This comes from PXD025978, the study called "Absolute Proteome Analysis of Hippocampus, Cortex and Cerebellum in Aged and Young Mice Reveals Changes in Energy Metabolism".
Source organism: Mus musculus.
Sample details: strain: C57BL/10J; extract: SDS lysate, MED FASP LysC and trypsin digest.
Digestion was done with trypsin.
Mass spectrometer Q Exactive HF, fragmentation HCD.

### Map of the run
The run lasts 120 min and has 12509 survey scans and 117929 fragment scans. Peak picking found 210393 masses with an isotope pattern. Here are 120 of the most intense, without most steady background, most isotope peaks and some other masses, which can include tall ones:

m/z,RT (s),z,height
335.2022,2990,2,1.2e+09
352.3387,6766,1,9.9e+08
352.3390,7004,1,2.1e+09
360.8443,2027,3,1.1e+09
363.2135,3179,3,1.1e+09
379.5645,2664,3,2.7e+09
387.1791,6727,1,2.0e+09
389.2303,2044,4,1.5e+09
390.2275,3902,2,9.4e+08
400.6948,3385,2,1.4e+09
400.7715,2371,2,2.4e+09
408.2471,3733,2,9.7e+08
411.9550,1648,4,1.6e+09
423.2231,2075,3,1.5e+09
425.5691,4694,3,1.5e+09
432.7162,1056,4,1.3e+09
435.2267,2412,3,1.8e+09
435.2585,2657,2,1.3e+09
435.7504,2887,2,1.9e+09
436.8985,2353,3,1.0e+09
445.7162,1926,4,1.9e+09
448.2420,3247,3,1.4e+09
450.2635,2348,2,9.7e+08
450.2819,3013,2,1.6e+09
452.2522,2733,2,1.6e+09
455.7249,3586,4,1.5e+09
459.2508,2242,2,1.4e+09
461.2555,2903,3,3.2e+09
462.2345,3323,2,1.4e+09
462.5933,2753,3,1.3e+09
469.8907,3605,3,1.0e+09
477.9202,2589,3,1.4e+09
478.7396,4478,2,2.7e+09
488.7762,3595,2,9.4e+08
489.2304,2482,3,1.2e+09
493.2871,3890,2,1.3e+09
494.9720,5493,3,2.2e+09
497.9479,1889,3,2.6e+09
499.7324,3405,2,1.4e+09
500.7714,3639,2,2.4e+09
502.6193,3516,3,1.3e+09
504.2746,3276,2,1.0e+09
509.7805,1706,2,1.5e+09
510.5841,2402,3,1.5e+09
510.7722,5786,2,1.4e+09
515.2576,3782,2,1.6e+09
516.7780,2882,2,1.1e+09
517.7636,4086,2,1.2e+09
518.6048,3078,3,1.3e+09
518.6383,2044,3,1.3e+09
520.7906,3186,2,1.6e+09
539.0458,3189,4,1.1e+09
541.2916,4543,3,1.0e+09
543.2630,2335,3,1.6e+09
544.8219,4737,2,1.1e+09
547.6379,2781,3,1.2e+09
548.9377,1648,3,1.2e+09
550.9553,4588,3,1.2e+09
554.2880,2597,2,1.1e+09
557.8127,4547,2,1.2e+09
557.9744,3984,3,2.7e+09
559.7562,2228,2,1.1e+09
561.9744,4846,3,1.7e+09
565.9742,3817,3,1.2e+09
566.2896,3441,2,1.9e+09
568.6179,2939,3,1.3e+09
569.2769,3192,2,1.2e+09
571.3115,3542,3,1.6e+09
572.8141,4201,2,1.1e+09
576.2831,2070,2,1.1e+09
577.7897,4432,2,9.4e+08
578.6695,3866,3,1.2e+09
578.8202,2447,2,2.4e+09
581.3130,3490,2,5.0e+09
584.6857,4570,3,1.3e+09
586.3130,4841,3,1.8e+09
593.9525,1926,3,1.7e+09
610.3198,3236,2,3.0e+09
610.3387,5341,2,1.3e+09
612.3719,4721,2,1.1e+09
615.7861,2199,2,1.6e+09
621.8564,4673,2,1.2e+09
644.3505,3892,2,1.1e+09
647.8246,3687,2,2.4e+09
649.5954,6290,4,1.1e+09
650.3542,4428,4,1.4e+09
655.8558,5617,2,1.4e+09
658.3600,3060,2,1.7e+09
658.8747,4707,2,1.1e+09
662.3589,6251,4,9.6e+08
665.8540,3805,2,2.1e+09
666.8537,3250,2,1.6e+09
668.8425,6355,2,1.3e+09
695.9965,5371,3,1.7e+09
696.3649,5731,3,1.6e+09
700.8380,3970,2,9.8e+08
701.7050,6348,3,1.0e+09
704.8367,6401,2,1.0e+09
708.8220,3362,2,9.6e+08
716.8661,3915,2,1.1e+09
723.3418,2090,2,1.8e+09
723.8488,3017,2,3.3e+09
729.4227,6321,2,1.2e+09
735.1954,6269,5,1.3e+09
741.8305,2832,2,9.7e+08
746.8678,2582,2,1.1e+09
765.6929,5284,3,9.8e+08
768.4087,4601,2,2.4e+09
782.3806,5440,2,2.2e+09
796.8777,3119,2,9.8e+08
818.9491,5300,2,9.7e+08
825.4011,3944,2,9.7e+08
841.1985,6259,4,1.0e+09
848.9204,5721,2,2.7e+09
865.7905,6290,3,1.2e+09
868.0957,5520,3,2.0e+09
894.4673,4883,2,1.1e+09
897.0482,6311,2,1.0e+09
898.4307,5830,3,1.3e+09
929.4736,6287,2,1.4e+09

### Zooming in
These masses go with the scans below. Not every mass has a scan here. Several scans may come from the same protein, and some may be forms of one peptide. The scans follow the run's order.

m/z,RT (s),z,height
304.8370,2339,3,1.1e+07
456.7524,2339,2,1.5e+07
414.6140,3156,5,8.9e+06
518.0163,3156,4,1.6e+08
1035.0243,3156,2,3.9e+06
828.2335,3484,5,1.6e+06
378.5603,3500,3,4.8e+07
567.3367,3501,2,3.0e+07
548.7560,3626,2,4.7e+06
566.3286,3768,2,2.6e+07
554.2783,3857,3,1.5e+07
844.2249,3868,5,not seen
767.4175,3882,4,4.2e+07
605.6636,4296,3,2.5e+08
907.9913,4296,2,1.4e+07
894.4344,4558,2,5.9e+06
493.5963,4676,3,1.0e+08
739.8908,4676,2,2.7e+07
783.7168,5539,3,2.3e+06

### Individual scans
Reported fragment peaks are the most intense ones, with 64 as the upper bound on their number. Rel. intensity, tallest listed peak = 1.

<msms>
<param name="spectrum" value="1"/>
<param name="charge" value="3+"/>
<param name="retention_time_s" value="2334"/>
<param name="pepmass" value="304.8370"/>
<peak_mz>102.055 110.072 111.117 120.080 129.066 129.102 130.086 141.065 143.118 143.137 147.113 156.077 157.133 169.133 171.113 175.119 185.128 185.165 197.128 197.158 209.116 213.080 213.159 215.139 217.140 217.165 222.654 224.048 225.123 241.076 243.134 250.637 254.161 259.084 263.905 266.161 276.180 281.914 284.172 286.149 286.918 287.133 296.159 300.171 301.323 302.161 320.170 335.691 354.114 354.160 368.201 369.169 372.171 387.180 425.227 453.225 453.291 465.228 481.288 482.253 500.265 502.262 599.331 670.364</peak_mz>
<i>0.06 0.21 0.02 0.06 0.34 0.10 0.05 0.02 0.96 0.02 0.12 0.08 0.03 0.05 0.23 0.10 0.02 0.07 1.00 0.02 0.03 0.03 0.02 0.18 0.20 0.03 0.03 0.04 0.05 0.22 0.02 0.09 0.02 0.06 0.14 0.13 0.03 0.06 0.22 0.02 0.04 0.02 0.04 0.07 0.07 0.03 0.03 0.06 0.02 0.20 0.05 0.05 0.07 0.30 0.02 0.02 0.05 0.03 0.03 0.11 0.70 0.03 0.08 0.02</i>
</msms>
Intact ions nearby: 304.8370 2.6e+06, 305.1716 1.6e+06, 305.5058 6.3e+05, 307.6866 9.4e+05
Putative peptide: EIAVLCHK
How sure: firm, 99%
From: Amphiphysin (Amph, Q7TQF7)
Fragment annotation: 102.06: a1, 110.07: H immonium, 129.10: y1-H2O, 130.09: y1-NH3, 147.11: y1, 215.14: a2, 225.12: b2-H2O, 243.13: b2, 250.64: y4^2+, 266.16: y2-H2O, 284.17: y2, 296.16: b3-H2O, 300.17: y5^2+, 335.69: y6^2+, 354.16: LCH internal, 369.17: y3-H2O, 387.18: y3, 453.23: VLCH internal, 482.25: y4-H2O, 500.27: y4, 599.33: y5, 670.36: y6

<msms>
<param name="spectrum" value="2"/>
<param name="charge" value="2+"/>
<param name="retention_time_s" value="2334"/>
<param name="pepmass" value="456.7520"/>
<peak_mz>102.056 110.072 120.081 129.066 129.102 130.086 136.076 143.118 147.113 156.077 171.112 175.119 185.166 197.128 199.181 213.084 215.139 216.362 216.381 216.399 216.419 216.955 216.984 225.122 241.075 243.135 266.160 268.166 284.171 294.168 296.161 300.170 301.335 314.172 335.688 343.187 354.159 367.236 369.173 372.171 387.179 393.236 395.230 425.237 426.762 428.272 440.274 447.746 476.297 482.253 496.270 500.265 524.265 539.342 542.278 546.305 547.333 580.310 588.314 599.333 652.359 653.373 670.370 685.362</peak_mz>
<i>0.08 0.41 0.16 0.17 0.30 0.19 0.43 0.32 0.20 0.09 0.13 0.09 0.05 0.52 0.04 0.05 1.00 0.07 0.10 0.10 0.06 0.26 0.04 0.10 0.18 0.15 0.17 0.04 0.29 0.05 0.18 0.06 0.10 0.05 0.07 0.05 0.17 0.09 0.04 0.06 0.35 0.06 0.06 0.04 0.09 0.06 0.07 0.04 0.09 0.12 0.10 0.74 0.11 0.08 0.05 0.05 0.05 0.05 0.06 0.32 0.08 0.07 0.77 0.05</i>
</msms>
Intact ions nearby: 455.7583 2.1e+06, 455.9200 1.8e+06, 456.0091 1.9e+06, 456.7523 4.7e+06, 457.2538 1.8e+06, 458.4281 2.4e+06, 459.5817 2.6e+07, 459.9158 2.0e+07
Same neutral mass as scan 1, in a different charge state and at about the same time. The peaks in common include that scan's y1, y2, y3, y4, y5, y5^2+, y6 and y6^2+.
Putative peptide: EIAVLCHK
How sure: firm, 99%
From: Amphiphysin (Amph, Q7TQF7)
Fragment annotation: 102.06: a1, 110.07: H immonium, 129.10: y1-H2O, 130.09: y1-NH3, 143.12: AV-CO internal, 147.11: y1, 171.11: AV internal, 215.14: a2, 225.12: b2-H2O, 241.08: CH internal, 243.14: b2, 266.16: y2-H2O, 284.17: y2, 296.16: b3-H2O, 300.17: y5^2+, 314.17: b3, 335.69: y6^2+, 354.16: LCH internal, 369.17: y3-H2O, 387.18: y3, 395.23: b4-H2O, 447.75: precursor-H2O^2+, 482.25: y4-H2O, 500.27: y4, 599.33: y5, 670.37: y6

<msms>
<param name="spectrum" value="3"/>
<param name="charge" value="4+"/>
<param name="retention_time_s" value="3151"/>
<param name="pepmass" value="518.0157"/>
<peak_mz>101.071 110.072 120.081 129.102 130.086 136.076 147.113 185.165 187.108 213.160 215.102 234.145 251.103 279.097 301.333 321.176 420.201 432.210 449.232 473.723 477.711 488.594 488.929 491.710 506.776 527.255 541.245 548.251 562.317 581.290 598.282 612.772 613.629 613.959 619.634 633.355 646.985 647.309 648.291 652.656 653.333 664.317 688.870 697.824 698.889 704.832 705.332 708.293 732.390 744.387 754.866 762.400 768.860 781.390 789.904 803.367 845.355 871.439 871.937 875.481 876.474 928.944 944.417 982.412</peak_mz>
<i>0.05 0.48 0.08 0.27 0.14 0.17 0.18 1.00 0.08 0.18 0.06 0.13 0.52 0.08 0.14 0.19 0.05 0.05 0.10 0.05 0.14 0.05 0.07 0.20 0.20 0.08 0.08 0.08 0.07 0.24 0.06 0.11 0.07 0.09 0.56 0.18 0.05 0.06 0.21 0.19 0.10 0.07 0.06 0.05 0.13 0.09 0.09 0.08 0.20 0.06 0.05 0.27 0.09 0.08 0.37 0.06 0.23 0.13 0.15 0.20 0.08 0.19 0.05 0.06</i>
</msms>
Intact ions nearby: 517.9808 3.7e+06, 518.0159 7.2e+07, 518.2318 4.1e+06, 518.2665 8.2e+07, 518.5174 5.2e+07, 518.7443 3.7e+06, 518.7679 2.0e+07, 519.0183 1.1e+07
Putative peptide: LVDYDSARHHLEALQSSK
How sure: firm, 99%
From: Amphiphysin (Amph, Q7TQF7)
Fragment annotation: 101.07: Q immonium, 110.07: H immonium, 129.10: y1-H2O, 130.09: y1-NH3, 136.08: Y immonium, 147.11: y1, 185.17: a2, 187.11: VD-CO internal, 213.16: b2, 215.10: VD internal, 234.15: y2, 251.10: DY-CO internal, 279.10: DY internal, 321.18: y3, 432.21: y4-NH3, 449.23: y4, 488.59: y13^3+, 488.93: y13^3+ isotope, 506.78: y9^2+, 562.32: y5, 581.29: y15^3+, 619.63: y16^3+, 633.36: y6, 652.66: y17^3+, 688.87: y12^2+, 732.39: y13^2+, 744.39: y7-H2O, 762.40: y7, 781.39: y14-NH3^2+, 789.90: y14^2+, 871.44: y15^2+, 871.94: y15^2+ isotope, 875.48: y8, 928.94: y16^2+

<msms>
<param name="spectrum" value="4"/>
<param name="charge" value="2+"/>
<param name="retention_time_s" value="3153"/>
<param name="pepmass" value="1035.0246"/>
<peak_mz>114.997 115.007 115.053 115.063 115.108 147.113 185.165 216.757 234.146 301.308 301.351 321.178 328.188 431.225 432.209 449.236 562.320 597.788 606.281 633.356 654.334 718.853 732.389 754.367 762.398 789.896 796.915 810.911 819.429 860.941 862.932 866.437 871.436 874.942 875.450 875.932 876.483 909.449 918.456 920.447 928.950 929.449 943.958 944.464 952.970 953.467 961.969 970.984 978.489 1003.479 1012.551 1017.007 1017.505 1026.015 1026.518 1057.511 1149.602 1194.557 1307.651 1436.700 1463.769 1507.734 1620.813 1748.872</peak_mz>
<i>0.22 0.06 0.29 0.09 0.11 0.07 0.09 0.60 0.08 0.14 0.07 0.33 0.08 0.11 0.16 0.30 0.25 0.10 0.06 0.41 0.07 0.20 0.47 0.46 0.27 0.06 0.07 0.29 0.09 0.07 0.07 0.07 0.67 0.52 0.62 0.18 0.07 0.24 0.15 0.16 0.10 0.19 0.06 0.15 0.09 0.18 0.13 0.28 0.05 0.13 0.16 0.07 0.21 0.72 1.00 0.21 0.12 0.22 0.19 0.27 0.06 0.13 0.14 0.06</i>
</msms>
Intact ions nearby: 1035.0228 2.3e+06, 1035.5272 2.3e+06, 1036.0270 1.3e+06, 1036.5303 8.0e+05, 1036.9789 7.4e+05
Same neutral mass as scan 3, in a different charge state and at about the same time. Shared peaks include scan 3's y4, y5, y6, y7, y13^2+, y14^2+, y15^2+ and y16^2+.
Putative peptide: LVDYDSARHHLEALQSSK
How sure: firm, 99%
From: Amphiphysin (Amph, Q7TQF7)
Fragment annotation: 147.11: y1, 185.17: a2, 234.15: y2, 321.18: y3, 328.19: b3, 431.23: y4-H2O, 432.21: y4-NH3, 449.24: y4, 562.32: y5, 597.79: b10^2+, 606.28: b5, 633.36: y6, 654.33: b11^2+, 718.85: b12^2+, 732.39: y13^2+, 754.37: b13^2+, 762.40: y7, 789.90: y14^2+, 810.91: b14^2+, 862.93: y15-NH3^2+, 866.44: b15-NH3^2+, 871.44: y15^2+, 874.94: b15^2+, 875.45: b15^2+ isotope, 909.45: b16-H2O^2+, 918.46: b16^2+, 920.45: b8, 928.95: y16^2+, 929.45: y16^2+ isotope, 952.97: b17-H2O^2+, 953.47: b17-NH3^2+, 961.97: b17^2+, 978.49: y17^2+, 1012.55: y9, 1026.02: precursor-H2O^2+, 1026.52: precursor-NH3^2+, 1057.51: b9, 1149.60: y10, 1194.56: b10, 1307.65: b11, 1436.70: b12, 1463.77: y13, 1507.73: b13, 1620.81: b14, 1748.87: b15

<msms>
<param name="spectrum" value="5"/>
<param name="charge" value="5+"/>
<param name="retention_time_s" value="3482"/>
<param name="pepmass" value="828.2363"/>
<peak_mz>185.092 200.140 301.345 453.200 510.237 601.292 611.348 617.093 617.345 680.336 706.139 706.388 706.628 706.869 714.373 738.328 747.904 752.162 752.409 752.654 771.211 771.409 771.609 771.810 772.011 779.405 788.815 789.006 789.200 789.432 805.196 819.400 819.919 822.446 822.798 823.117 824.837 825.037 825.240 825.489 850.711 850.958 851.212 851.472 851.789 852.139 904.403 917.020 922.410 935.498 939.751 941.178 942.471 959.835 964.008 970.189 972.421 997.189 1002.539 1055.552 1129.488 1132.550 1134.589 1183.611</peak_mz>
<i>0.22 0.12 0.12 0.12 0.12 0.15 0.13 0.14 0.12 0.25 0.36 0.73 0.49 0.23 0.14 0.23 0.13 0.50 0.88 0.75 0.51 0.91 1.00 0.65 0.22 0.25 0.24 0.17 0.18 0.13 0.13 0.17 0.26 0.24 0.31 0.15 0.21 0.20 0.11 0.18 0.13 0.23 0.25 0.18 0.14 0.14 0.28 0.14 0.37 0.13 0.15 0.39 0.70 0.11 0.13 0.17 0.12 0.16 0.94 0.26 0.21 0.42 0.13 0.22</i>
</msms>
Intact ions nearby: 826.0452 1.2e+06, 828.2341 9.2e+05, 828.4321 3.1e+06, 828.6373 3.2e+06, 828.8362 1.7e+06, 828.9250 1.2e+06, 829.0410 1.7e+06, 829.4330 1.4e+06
Putative peptide: TPSPPEEPSPLPSPTASPNHTLAPASPAPVRPRSPSQTRK
How sure: tentative, 60%
From: Amphiphysin (Amph, Q7TQF7), if the peptide is right
Fragment annotation: 611.35: y17^3+, 738.33: b7, 771.21: y37^5+, 771.41: y37^5+ isotope, 771.61: y37^5+ 2nd isotope, 771.81: y37^5+ 3rd isotope, 822.45: y23^3+, 824.84: precursor-NH3^5+, 825.04: precursor-NH3^5+ isotope, 825.24: precursor-NH3^5+ 2nd isotope, 851.47: y24^3+, 904.40: b9-H2O, 922.41: b9, 941.18: y27^3+, 970.19: y28^3+, 1002.54: y29^3+, 1132.55: b11
Further peaks fit a co-eluting peptide: VTSGQQIYVNNAFSK/2 at m/z 828.42, with 601.29: b6, 680.34: y6, 714.37: b7, 779.41: y7, 942.47: y8, 1055.55: y9, 1183.61: y10

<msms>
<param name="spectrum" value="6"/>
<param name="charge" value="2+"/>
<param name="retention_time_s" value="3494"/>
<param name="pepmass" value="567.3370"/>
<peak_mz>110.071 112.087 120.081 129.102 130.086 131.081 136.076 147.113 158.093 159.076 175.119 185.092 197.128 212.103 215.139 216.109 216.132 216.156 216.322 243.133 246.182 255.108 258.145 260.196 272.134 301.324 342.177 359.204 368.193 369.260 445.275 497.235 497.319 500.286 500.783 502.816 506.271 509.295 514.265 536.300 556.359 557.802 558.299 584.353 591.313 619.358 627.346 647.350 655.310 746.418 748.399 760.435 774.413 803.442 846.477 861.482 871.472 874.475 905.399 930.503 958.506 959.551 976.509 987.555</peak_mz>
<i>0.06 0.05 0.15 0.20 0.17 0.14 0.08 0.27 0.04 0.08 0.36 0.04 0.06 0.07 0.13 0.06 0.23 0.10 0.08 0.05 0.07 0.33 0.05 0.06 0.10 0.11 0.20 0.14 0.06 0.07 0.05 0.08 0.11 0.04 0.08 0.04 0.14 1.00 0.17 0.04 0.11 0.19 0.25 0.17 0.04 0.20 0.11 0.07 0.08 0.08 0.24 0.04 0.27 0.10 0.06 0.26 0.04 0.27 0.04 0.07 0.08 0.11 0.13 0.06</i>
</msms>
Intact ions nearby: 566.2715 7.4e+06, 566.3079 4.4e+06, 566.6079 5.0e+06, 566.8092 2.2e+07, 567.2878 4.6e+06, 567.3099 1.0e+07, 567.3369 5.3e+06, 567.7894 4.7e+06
Putative peptide: ELRGYLAAIK
How sure: good, 90%
From: Amphiphysin (Amph, Q7TQF7)
Fragment annotation: 112.09: R-NH3 immonium, 129.10: y1-H2O, 130.09: y1-NH3, 136.08: Y immonium, 147.11: y1, 215.14: a2, 243.13: b2, 260.20: y2, 502.82: y9^2+, 803.44: b7, 846.48: a8, 874.48: b8, 987.56: b9
Further peaks fit a co-eluting peptide: DRIEIFPSR/2 at m/z 566.81, with 175.12: y1, 272.13: b2, 359.20: y3, 506.27: y4, 514.27: b4, 619.36: y5, 627.35: b5, 748.40: y6, 774.41: b6, 861.48: y7, 871.47: b7

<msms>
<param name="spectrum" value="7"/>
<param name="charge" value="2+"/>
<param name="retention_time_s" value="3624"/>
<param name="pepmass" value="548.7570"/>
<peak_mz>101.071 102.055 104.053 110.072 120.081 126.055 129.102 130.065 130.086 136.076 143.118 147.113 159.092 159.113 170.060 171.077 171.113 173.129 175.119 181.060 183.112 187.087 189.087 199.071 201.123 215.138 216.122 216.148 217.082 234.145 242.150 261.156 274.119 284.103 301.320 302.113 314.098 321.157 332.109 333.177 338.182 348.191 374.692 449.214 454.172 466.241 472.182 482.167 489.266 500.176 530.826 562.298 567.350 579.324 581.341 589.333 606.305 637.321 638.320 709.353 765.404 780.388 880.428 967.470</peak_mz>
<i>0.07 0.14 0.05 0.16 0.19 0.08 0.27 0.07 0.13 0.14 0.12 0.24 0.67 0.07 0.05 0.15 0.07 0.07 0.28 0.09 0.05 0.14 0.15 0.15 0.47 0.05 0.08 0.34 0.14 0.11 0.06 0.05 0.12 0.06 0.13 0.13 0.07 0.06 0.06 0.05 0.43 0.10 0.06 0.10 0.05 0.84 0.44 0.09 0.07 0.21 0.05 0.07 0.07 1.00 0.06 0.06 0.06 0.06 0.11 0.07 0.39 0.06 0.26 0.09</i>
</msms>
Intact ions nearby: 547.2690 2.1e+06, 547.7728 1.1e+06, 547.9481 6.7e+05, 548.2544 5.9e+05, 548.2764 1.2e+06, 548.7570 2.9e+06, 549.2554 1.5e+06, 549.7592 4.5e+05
Putative peptide: ESDWLQYR
How sure: firm, 99%
From: Amphiphysin (Amph, Q7TQF7)
Fragment annotation: 101.07: Q immonium, 102.06: a1, 136.08: Y immonium, 159.09: W immonium, 175.12: y1, 189.09: a2, 199.07: b2-H2O, 217.08: b2, 242.15: LQ internal, 274.12: DW-CO internal, 302.11: DW internal, 314.10: b3-H2O, 321.16: y2-NH3, 332.11: b3, 338.18: y2, 374.69: y5-NH3^2+, 449.21: y3-NH3, 466.24: y3, 500.18: b4-H2O, 562.30: y4-NH3, 579.32: y4, 765.40: y5, 880.43: y6, 967.47: y7

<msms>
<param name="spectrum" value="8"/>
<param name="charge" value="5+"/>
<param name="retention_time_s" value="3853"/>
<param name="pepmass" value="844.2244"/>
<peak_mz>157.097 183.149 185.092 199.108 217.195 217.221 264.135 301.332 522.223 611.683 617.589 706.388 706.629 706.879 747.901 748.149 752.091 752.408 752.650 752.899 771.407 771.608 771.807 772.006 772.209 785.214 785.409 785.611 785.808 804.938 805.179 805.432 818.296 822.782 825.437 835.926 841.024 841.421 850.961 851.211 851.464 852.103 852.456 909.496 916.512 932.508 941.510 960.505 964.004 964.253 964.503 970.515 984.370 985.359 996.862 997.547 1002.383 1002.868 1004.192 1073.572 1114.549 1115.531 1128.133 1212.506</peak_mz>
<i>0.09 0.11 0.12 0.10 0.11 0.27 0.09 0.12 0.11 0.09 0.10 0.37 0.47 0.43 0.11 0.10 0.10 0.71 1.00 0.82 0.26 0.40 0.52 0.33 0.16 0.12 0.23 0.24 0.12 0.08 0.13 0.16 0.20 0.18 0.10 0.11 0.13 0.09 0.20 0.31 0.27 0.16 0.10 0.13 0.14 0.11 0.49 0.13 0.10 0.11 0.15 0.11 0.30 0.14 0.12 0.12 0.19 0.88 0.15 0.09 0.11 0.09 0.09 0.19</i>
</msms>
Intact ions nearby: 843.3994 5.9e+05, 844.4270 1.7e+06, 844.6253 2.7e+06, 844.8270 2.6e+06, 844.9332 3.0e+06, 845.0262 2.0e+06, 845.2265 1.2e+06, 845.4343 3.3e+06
Putative peptide: TPS[+79.9663]PPEEPSPLPSPTASPNHTLAPASPAPVRPRSPSQTRK
How sure: tentative, 40%
From: Amphiphysin (Amph, Q7TQF7), if the peptide is right
Fragment annotation: 199.11: b2, 752.09: y21^3+, 818.30: b7, 851.46: y24^3+, 916.51: y17^2+, 984.37: b9-H2O, 1002.38: b9, 1114.55: b11-H3PO4, 1212.51: b11

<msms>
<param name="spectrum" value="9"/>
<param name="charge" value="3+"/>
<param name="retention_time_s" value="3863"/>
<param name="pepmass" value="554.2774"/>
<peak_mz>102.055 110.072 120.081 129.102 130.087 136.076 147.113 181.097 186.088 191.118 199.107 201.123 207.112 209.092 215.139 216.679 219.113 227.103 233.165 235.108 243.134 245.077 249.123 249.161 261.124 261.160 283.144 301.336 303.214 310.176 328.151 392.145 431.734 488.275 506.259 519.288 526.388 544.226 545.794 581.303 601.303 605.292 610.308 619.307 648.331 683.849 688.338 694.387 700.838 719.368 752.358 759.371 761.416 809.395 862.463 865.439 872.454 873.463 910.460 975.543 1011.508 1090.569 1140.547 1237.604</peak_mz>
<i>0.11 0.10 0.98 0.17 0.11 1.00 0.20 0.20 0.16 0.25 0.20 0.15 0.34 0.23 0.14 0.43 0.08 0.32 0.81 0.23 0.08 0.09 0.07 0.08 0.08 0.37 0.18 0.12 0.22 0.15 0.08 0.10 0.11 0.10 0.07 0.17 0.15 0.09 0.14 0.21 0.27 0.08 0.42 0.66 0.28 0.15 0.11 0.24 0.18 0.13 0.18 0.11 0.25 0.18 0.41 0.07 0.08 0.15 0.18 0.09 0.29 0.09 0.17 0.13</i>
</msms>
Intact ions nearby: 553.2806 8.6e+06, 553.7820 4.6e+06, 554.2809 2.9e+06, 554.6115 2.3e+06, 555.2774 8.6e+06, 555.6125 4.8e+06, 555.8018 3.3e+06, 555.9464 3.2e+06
Putative peptide: IFYPETTDIYDRK
How sure: firm, 99%
From: Ras GTPase-activating-like protein IQGAP1 (Iqgap1, Q9JKF1)
Fragment annotation: 102.06: E immonium, 120.08: F immonium, 129.10: y1-H2O, 130.09: y1-NH3, 136.08: Y immonium, 147.11: y1, 199.11: PE-CO internal, 209.09: PE-H2O internal, 227.10: PE internal, 233.17: a2, 261.12: YP internal, 261.16: b2, 303.21: y2, 328.15: PET internal, 506.26: y8^2+, 544.23: PETTD internal, 581.30: y4, 619.31: y10^2+, 694.39: y5, 700.84: y11^2+, 910.46: y7, 1011.51: y8, 1140.55: y9, 1237.60: y10

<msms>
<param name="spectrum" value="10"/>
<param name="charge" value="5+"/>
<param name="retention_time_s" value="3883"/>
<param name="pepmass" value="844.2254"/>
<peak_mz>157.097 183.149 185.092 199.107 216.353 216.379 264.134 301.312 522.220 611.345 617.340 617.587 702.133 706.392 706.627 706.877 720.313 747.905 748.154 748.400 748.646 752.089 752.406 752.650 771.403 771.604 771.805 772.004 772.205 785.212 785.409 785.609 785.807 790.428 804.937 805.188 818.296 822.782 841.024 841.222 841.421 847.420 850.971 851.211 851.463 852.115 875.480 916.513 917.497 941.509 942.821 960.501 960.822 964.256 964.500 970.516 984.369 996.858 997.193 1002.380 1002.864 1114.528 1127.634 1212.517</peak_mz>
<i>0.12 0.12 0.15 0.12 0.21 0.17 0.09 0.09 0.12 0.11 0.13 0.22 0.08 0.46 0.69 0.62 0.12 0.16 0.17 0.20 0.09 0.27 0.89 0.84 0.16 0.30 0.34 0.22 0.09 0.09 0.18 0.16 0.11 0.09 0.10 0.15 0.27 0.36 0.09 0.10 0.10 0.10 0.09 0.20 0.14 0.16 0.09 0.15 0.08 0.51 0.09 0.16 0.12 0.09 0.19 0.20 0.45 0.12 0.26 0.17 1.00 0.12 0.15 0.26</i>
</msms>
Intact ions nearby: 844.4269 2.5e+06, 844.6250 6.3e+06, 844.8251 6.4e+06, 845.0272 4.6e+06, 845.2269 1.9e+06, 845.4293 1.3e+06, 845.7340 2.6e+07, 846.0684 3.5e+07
Putative peptide: TPS[+79.9663]PPEEPSPLPSPTASPNHTLAPASPAPVRPRSPSQTRK
How sure: tentative, 50%
From: Amphiphysin (Amph, Q7TQF7), if the peptide is right
Fragment annotation: 199.11: b2, 611.35: y17^3+, 720.31: b7-H3PO4, 752.09: y21^3+, 818.30: b7, 851.46: y24^3+, 916.51: y17^2+, 984.37: b9-H2O, 1002.38: b9, 1127.63: y21^2+, 1212.52: b11

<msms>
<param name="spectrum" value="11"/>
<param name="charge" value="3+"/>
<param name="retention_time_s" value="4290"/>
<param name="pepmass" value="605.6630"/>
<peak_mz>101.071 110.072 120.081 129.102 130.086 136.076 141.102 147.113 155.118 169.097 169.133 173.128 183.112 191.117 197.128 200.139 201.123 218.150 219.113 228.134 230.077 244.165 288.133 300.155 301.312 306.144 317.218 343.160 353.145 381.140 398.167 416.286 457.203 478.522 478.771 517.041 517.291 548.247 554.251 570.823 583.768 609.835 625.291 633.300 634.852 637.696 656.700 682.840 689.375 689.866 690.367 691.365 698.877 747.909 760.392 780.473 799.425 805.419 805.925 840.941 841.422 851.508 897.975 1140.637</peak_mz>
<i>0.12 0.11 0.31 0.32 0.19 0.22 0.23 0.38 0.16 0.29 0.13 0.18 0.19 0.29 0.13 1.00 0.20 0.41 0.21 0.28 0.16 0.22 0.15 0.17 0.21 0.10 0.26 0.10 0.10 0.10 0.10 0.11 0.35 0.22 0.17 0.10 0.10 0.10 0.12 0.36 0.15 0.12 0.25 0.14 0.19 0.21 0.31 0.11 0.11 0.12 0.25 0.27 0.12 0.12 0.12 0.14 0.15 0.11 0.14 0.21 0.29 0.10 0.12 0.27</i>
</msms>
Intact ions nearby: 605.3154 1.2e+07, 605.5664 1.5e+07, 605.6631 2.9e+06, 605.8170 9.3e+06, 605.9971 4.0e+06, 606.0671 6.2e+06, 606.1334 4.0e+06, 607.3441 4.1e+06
Putative peptide: AFSIQGAPSDSGPLRIAK
How sure: good, 90%
From: Amphiphysin (Amph, Q7TQF7)
Fragment annotation: 101.07: Q immonium, 120.08: F immonium, 129.10: y1-H2O, 130.09: y1-NH3, 147.11: y1, 191.12: a2, 200.14: y2-H2O, 201.12: y2-NH3, 218.15: y2, 219.11: b2, 288.13: b3-H2O, 306.14: b3, 570.82: y11^2+, 634.85: y13^2+, 690.37: y14-NH3^2+, 698.88: y14^2+, 799.43: b16^2+, 841.42: b9-H2O, 1140.64: y11
Further peaks fit a co-eluting peptide: NIDNPAIADIYTEHAHQVVVAK/4 at m/z 605.32, with 228.13: b2, 317.22: y3, 343.16: b3, 416.29: y4, 457.20: b4, 625.29: b6, 780.47: y7, 851.51: y8

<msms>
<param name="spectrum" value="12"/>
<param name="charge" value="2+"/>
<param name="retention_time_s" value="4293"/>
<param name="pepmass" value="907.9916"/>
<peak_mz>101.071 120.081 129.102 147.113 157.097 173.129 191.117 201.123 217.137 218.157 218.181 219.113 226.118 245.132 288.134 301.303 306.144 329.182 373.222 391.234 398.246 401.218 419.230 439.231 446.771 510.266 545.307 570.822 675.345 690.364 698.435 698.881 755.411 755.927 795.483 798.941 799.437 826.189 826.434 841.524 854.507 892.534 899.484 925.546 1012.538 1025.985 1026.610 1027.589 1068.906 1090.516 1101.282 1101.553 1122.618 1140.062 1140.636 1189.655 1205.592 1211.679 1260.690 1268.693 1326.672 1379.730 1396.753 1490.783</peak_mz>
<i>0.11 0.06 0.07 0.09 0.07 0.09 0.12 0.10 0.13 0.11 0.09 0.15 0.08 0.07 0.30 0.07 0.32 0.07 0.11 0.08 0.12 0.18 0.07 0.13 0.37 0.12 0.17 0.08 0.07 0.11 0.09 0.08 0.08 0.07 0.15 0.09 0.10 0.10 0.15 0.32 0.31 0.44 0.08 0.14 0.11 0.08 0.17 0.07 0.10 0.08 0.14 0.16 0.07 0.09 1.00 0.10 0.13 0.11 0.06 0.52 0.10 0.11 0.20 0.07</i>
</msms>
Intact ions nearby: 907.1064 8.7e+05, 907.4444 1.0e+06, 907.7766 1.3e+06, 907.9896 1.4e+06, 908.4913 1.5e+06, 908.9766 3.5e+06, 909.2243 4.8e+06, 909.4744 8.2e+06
The same neutral mass as scan 11, in a different charge state and at about the same time. Recurring here: that scan's b2, b3, y1, y11, y11^2+ and y14^2+.
Putative peptide: AFSIQGAPSDSGPLRIAK
How sure: good, 90%
From: Amphiphysin (Amph, Q7TQF7)
Fragment annotation: 101.07: Q immonium, 120.08: F immonium, 129.10: y1-H2O, 147.11: y1, 191.12: a2, 201.12: y2-NH3, 219.11: b2, 226.12: GAP internal, 288.13: b3-H2O, 306.14: b3, 329.18: SIQ internal, 391.23: a4, 401.22: b4-H2O, 419.23: b4, 570.82: y11^2+, 675.35: b7, 690.36: y14-NH3^2+, 698.88: y14^2+, 798.94: y16^2+, 799.44: y16^2+ isotope, 841.52: y8, 899.48: precursor-NH3^2+, 1122.62: y11-H2O, 1140.64: y11, 1211.68: y12, 1268.69: y13, 1379.73: y14-NH3, 1396.75: y14

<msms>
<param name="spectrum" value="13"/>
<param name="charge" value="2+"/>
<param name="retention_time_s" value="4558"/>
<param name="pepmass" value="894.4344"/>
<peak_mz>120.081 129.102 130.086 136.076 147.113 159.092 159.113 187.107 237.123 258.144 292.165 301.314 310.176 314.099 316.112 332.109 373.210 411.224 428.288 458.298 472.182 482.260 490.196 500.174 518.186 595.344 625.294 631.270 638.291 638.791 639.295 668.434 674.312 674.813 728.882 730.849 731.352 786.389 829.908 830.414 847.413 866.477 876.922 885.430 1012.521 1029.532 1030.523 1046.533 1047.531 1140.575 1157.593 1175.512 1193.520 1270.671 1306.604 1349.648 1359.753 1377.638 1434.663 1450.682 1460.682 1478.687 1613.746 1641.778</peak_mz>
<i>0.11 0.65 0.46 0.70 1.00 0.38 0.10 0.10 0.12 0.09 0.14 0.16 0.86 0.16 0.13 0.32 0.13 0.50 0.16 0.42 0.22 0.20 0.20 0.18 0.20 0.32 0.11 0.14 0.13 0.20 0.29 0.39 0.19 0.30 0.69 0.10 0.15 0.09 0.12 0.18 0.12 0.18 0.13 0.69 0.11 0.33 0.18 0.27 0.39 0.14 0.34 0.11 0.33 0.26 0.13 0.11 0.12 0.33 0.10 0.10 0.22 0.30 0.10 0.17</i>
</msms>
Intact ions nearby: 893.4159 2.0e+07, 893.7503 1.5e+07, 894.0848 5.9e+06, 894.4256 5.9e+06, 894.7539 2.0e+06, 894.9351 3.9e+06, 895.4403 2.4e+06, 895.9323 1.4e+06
Against scan 7, the neutral mass is about 691.35 Da heavier. Shared peaks include scan 7's b3. Moved by the same mass: that scan's y1 to 866.48 (y7 here), y2 to 1029.53 (y8 here), y3 to 1157.59 (y9 here), y4 to 1270.67 (y10 here).
Putative peptide: ESDWLQYRDLATYK
How sure: firm, 99%
From: Amphiphysin (Amph, Q7TQF7)
Fragment annotation: 129.10: y1-H2O, 130.09: y1-NH3, 136.08: Y immonium, 147.11: y1, 159.09: W immonium, 292.17: y2-H2O, 310.18: y2, 314.10: b3-H2O, 332.11: b3, 411.22: y3, 482.26: y4, 490.20: a4, 500.17: b4-H2O, 518.19: b4, 595.34: y5, 631.27: b5, 728.88: y11^2+, 730.85: b12-H2O^2+, 731.35: b12-H2O^2+ isotope, 786.39: y12^2+, 829.91: y13^2+, 830.41: y13^2+ isotope, 866.48: y7, 885.43: precursor-H2O^2+, 1029.53: y8, 1140.58: y9-NH3, 1157.59: y9, 1175.51: b9-H2O, 1193.52: b9, 1270.67: y10, 1306.60: b10, 1349.65: a11, 1377.64: b11, 1460.68: b12-H2O, 1478.69: b12

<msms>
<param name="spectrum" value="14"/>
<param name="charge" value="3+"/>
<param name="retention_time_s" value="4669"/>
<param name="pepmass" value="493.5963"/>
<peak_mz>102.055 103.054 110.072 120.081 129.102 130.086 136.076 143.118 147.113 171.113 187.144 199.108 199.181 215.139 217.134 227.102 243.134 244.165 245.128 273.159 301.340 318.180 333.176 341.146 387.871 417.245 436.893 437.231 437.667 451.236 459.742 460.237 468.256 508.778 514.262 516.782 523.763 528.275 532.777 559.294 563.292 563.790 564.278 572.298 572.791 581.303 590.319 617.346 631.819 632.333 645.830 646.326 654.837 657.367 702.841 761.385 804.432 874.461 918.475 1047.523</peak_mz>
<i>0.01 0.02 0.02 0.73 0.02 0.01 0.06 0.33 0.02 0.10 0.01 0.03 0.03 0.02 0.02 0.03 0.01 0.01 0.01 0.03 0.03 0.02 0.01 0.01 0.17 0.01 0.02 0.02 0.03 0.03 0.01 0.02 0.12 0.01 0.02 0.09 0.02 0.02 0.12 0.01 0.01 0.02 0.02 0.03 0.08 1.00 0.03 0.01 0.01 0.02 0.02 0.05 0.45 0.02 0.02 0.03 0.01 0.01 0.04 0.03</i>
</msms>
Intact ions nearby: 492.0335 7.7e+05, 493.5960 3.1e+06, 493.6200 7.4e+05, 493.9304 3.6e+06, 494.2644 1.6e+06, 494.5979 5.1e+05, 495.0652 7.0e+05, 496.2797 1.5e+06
Putative peptide: GLFPENFTRRLE
How sure: good, 90%
From: Amphiphysin (Amph, Q7TQF7)
Fragment annotation: 102.06: E immonium, 120.08: F immonium, 143.12: a2, 171.11: b2, 199.11: PE-CO internal, 217.13: FP-CO internal, 227.10: PE internal, 243.13: y2-H2O, 245.13: FP internal, 318.18: b3, 341.15: PEN internal, 387.87: y9^3+, 417.25: y3, 436.89: y10^3+, 437.23: y10^3+ isotope, 459.74: y7-NH3^2+, 468.26: y7^2+, 532.78: y8^2+, 572.30: y9-H2O^2+, 572.79: y9-NH3^2+, 581.30: y9^2+, 645.83: y10-H2O^2+, 646.33: y10-NH3^2+, 654.84: y10^2+, 657.37: y5-NH3, 804.43: y6-NH3, 918.48: y7-NH3, 1047.52: y8-NH3

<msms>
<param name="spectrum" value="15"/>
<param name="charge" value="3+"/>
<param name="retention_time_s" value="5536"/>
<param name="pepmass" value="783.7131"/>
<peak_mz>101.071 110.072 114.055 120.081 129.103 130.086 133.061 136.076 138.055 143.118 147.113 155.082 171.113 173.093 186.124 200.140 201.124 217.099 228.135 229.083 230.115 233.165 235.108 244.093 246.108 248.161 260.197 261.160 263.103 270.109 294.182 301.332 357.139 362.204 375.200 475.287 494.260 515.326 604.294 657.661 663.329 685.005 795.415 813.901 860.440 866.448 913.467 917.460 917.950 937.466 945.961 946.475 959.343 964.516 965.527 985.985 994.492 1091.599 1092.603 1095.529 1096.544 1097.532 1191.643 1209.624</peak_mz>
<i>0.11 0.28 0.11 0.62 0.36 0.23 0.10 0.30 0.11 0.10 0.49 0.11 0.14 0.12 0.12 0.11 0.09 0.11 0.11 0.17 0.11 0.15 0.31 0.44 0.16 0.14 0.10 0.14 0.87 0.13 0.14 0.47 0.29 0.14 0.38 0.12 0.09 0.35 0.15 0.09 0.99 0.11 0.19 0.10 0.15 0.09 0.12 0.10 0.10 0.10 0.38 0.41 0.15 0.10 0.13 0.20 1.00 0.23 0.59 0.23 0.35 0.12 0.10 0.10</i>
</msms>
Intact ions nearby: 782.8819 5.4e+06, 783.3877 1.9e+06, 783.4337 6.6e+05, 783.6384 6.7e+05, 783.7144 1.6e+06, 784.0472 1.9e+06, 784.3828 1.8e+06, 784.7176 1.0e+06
Putative peptide: FDVPGDENAEMDARTILLNTK
How sure: good, 90%
From: Ras GTPase-activating-like protein IQGAP1 (Iqgap1, Q9JKF1)
Fragment annotation: 120.08: F immonium, 129.10: y1-H2O, 130.09: y1-NH3, 147.11: y1, 173.09: y3-NH3^2+, 235.11: a2, 248.16: y2, 263.10: b2, 270.11: PGD internal, 362.20: y3, 475.29: y4, 515.33: y9^2+, 663.33: y18^3+, 795.42: y14^2+, 917.46: y16^2+, 937.47: y17-NH3^2+, 945.96: y17^2+, 985.99: y18-NH3^2+, 994.49: b18^2+

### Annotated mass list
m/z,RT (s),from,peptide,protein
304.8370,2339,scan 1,EIAVLCHK,Amph
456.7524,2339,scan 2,EIAVLCHK,Amph
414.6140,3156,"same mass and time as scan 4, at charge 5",LVDYDSARHHLEALQSSK,Amph
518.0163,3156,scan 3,LVDYDSARHHLEALQSSK,Amph
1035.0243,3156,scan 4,LVDYDSARHHLEALQSSK,Amph
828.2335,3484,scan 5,TPSPPEEPSPLPSPTASPNHTLAPASPAPVRPRSPSQTRK (uncertain),"Amph, if the peptide is right"
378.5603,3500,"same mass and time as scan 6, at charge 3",ELRGYLAAIK,Amph
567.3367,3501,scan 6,ELRGYLAAIK,Amph
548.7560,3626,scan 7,ESDWLQYR,Amph
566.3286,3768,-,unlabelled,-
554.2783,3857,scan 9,IFYPETTDIYDRK,Iqgap1
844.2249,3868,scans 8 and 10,TPS[+79.9663]PPEEPSPLPSPTASPNHTLAPASPAPVRPRSPSQTRK (only a guess),"Amph, if the peptide is right"
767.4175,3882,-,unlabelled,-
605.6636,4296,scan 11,AFSIQGAPSDSGPLRIAK,Amph
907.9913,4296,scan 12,AFSIQGAPSDSGPLRIAK,Amph
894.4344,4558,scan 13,ESDWLQYRDLATYK,Amph
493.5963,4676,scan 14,GLFPENFTRRLE,Amph
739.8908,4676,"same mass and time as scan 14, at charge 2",GLFPENFTRRLE,Amph
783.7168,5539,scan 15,FDVPGDENAEMDARTILLNTK,Iqgap1

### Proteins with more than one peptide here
- Scans 1, 2, 3, 4, 6, 7, 11, 12, 13 and 14: 7 peptides of Amphiphysin (Amph, Q7TQF7). These scans cover residues 59-68, 142-159, 219-226, 242-259 and 661-686 of its 686 residues. Scans 5, 8 and 10 may belong here too.
- Scans 9 and 15: 2 peptides of Ras GTPase-activating-like protein IQGAP1 (Iqgap1, Q9JKF1). These scans cover residues 131-143 and 1369-1389 of its 1657 residues.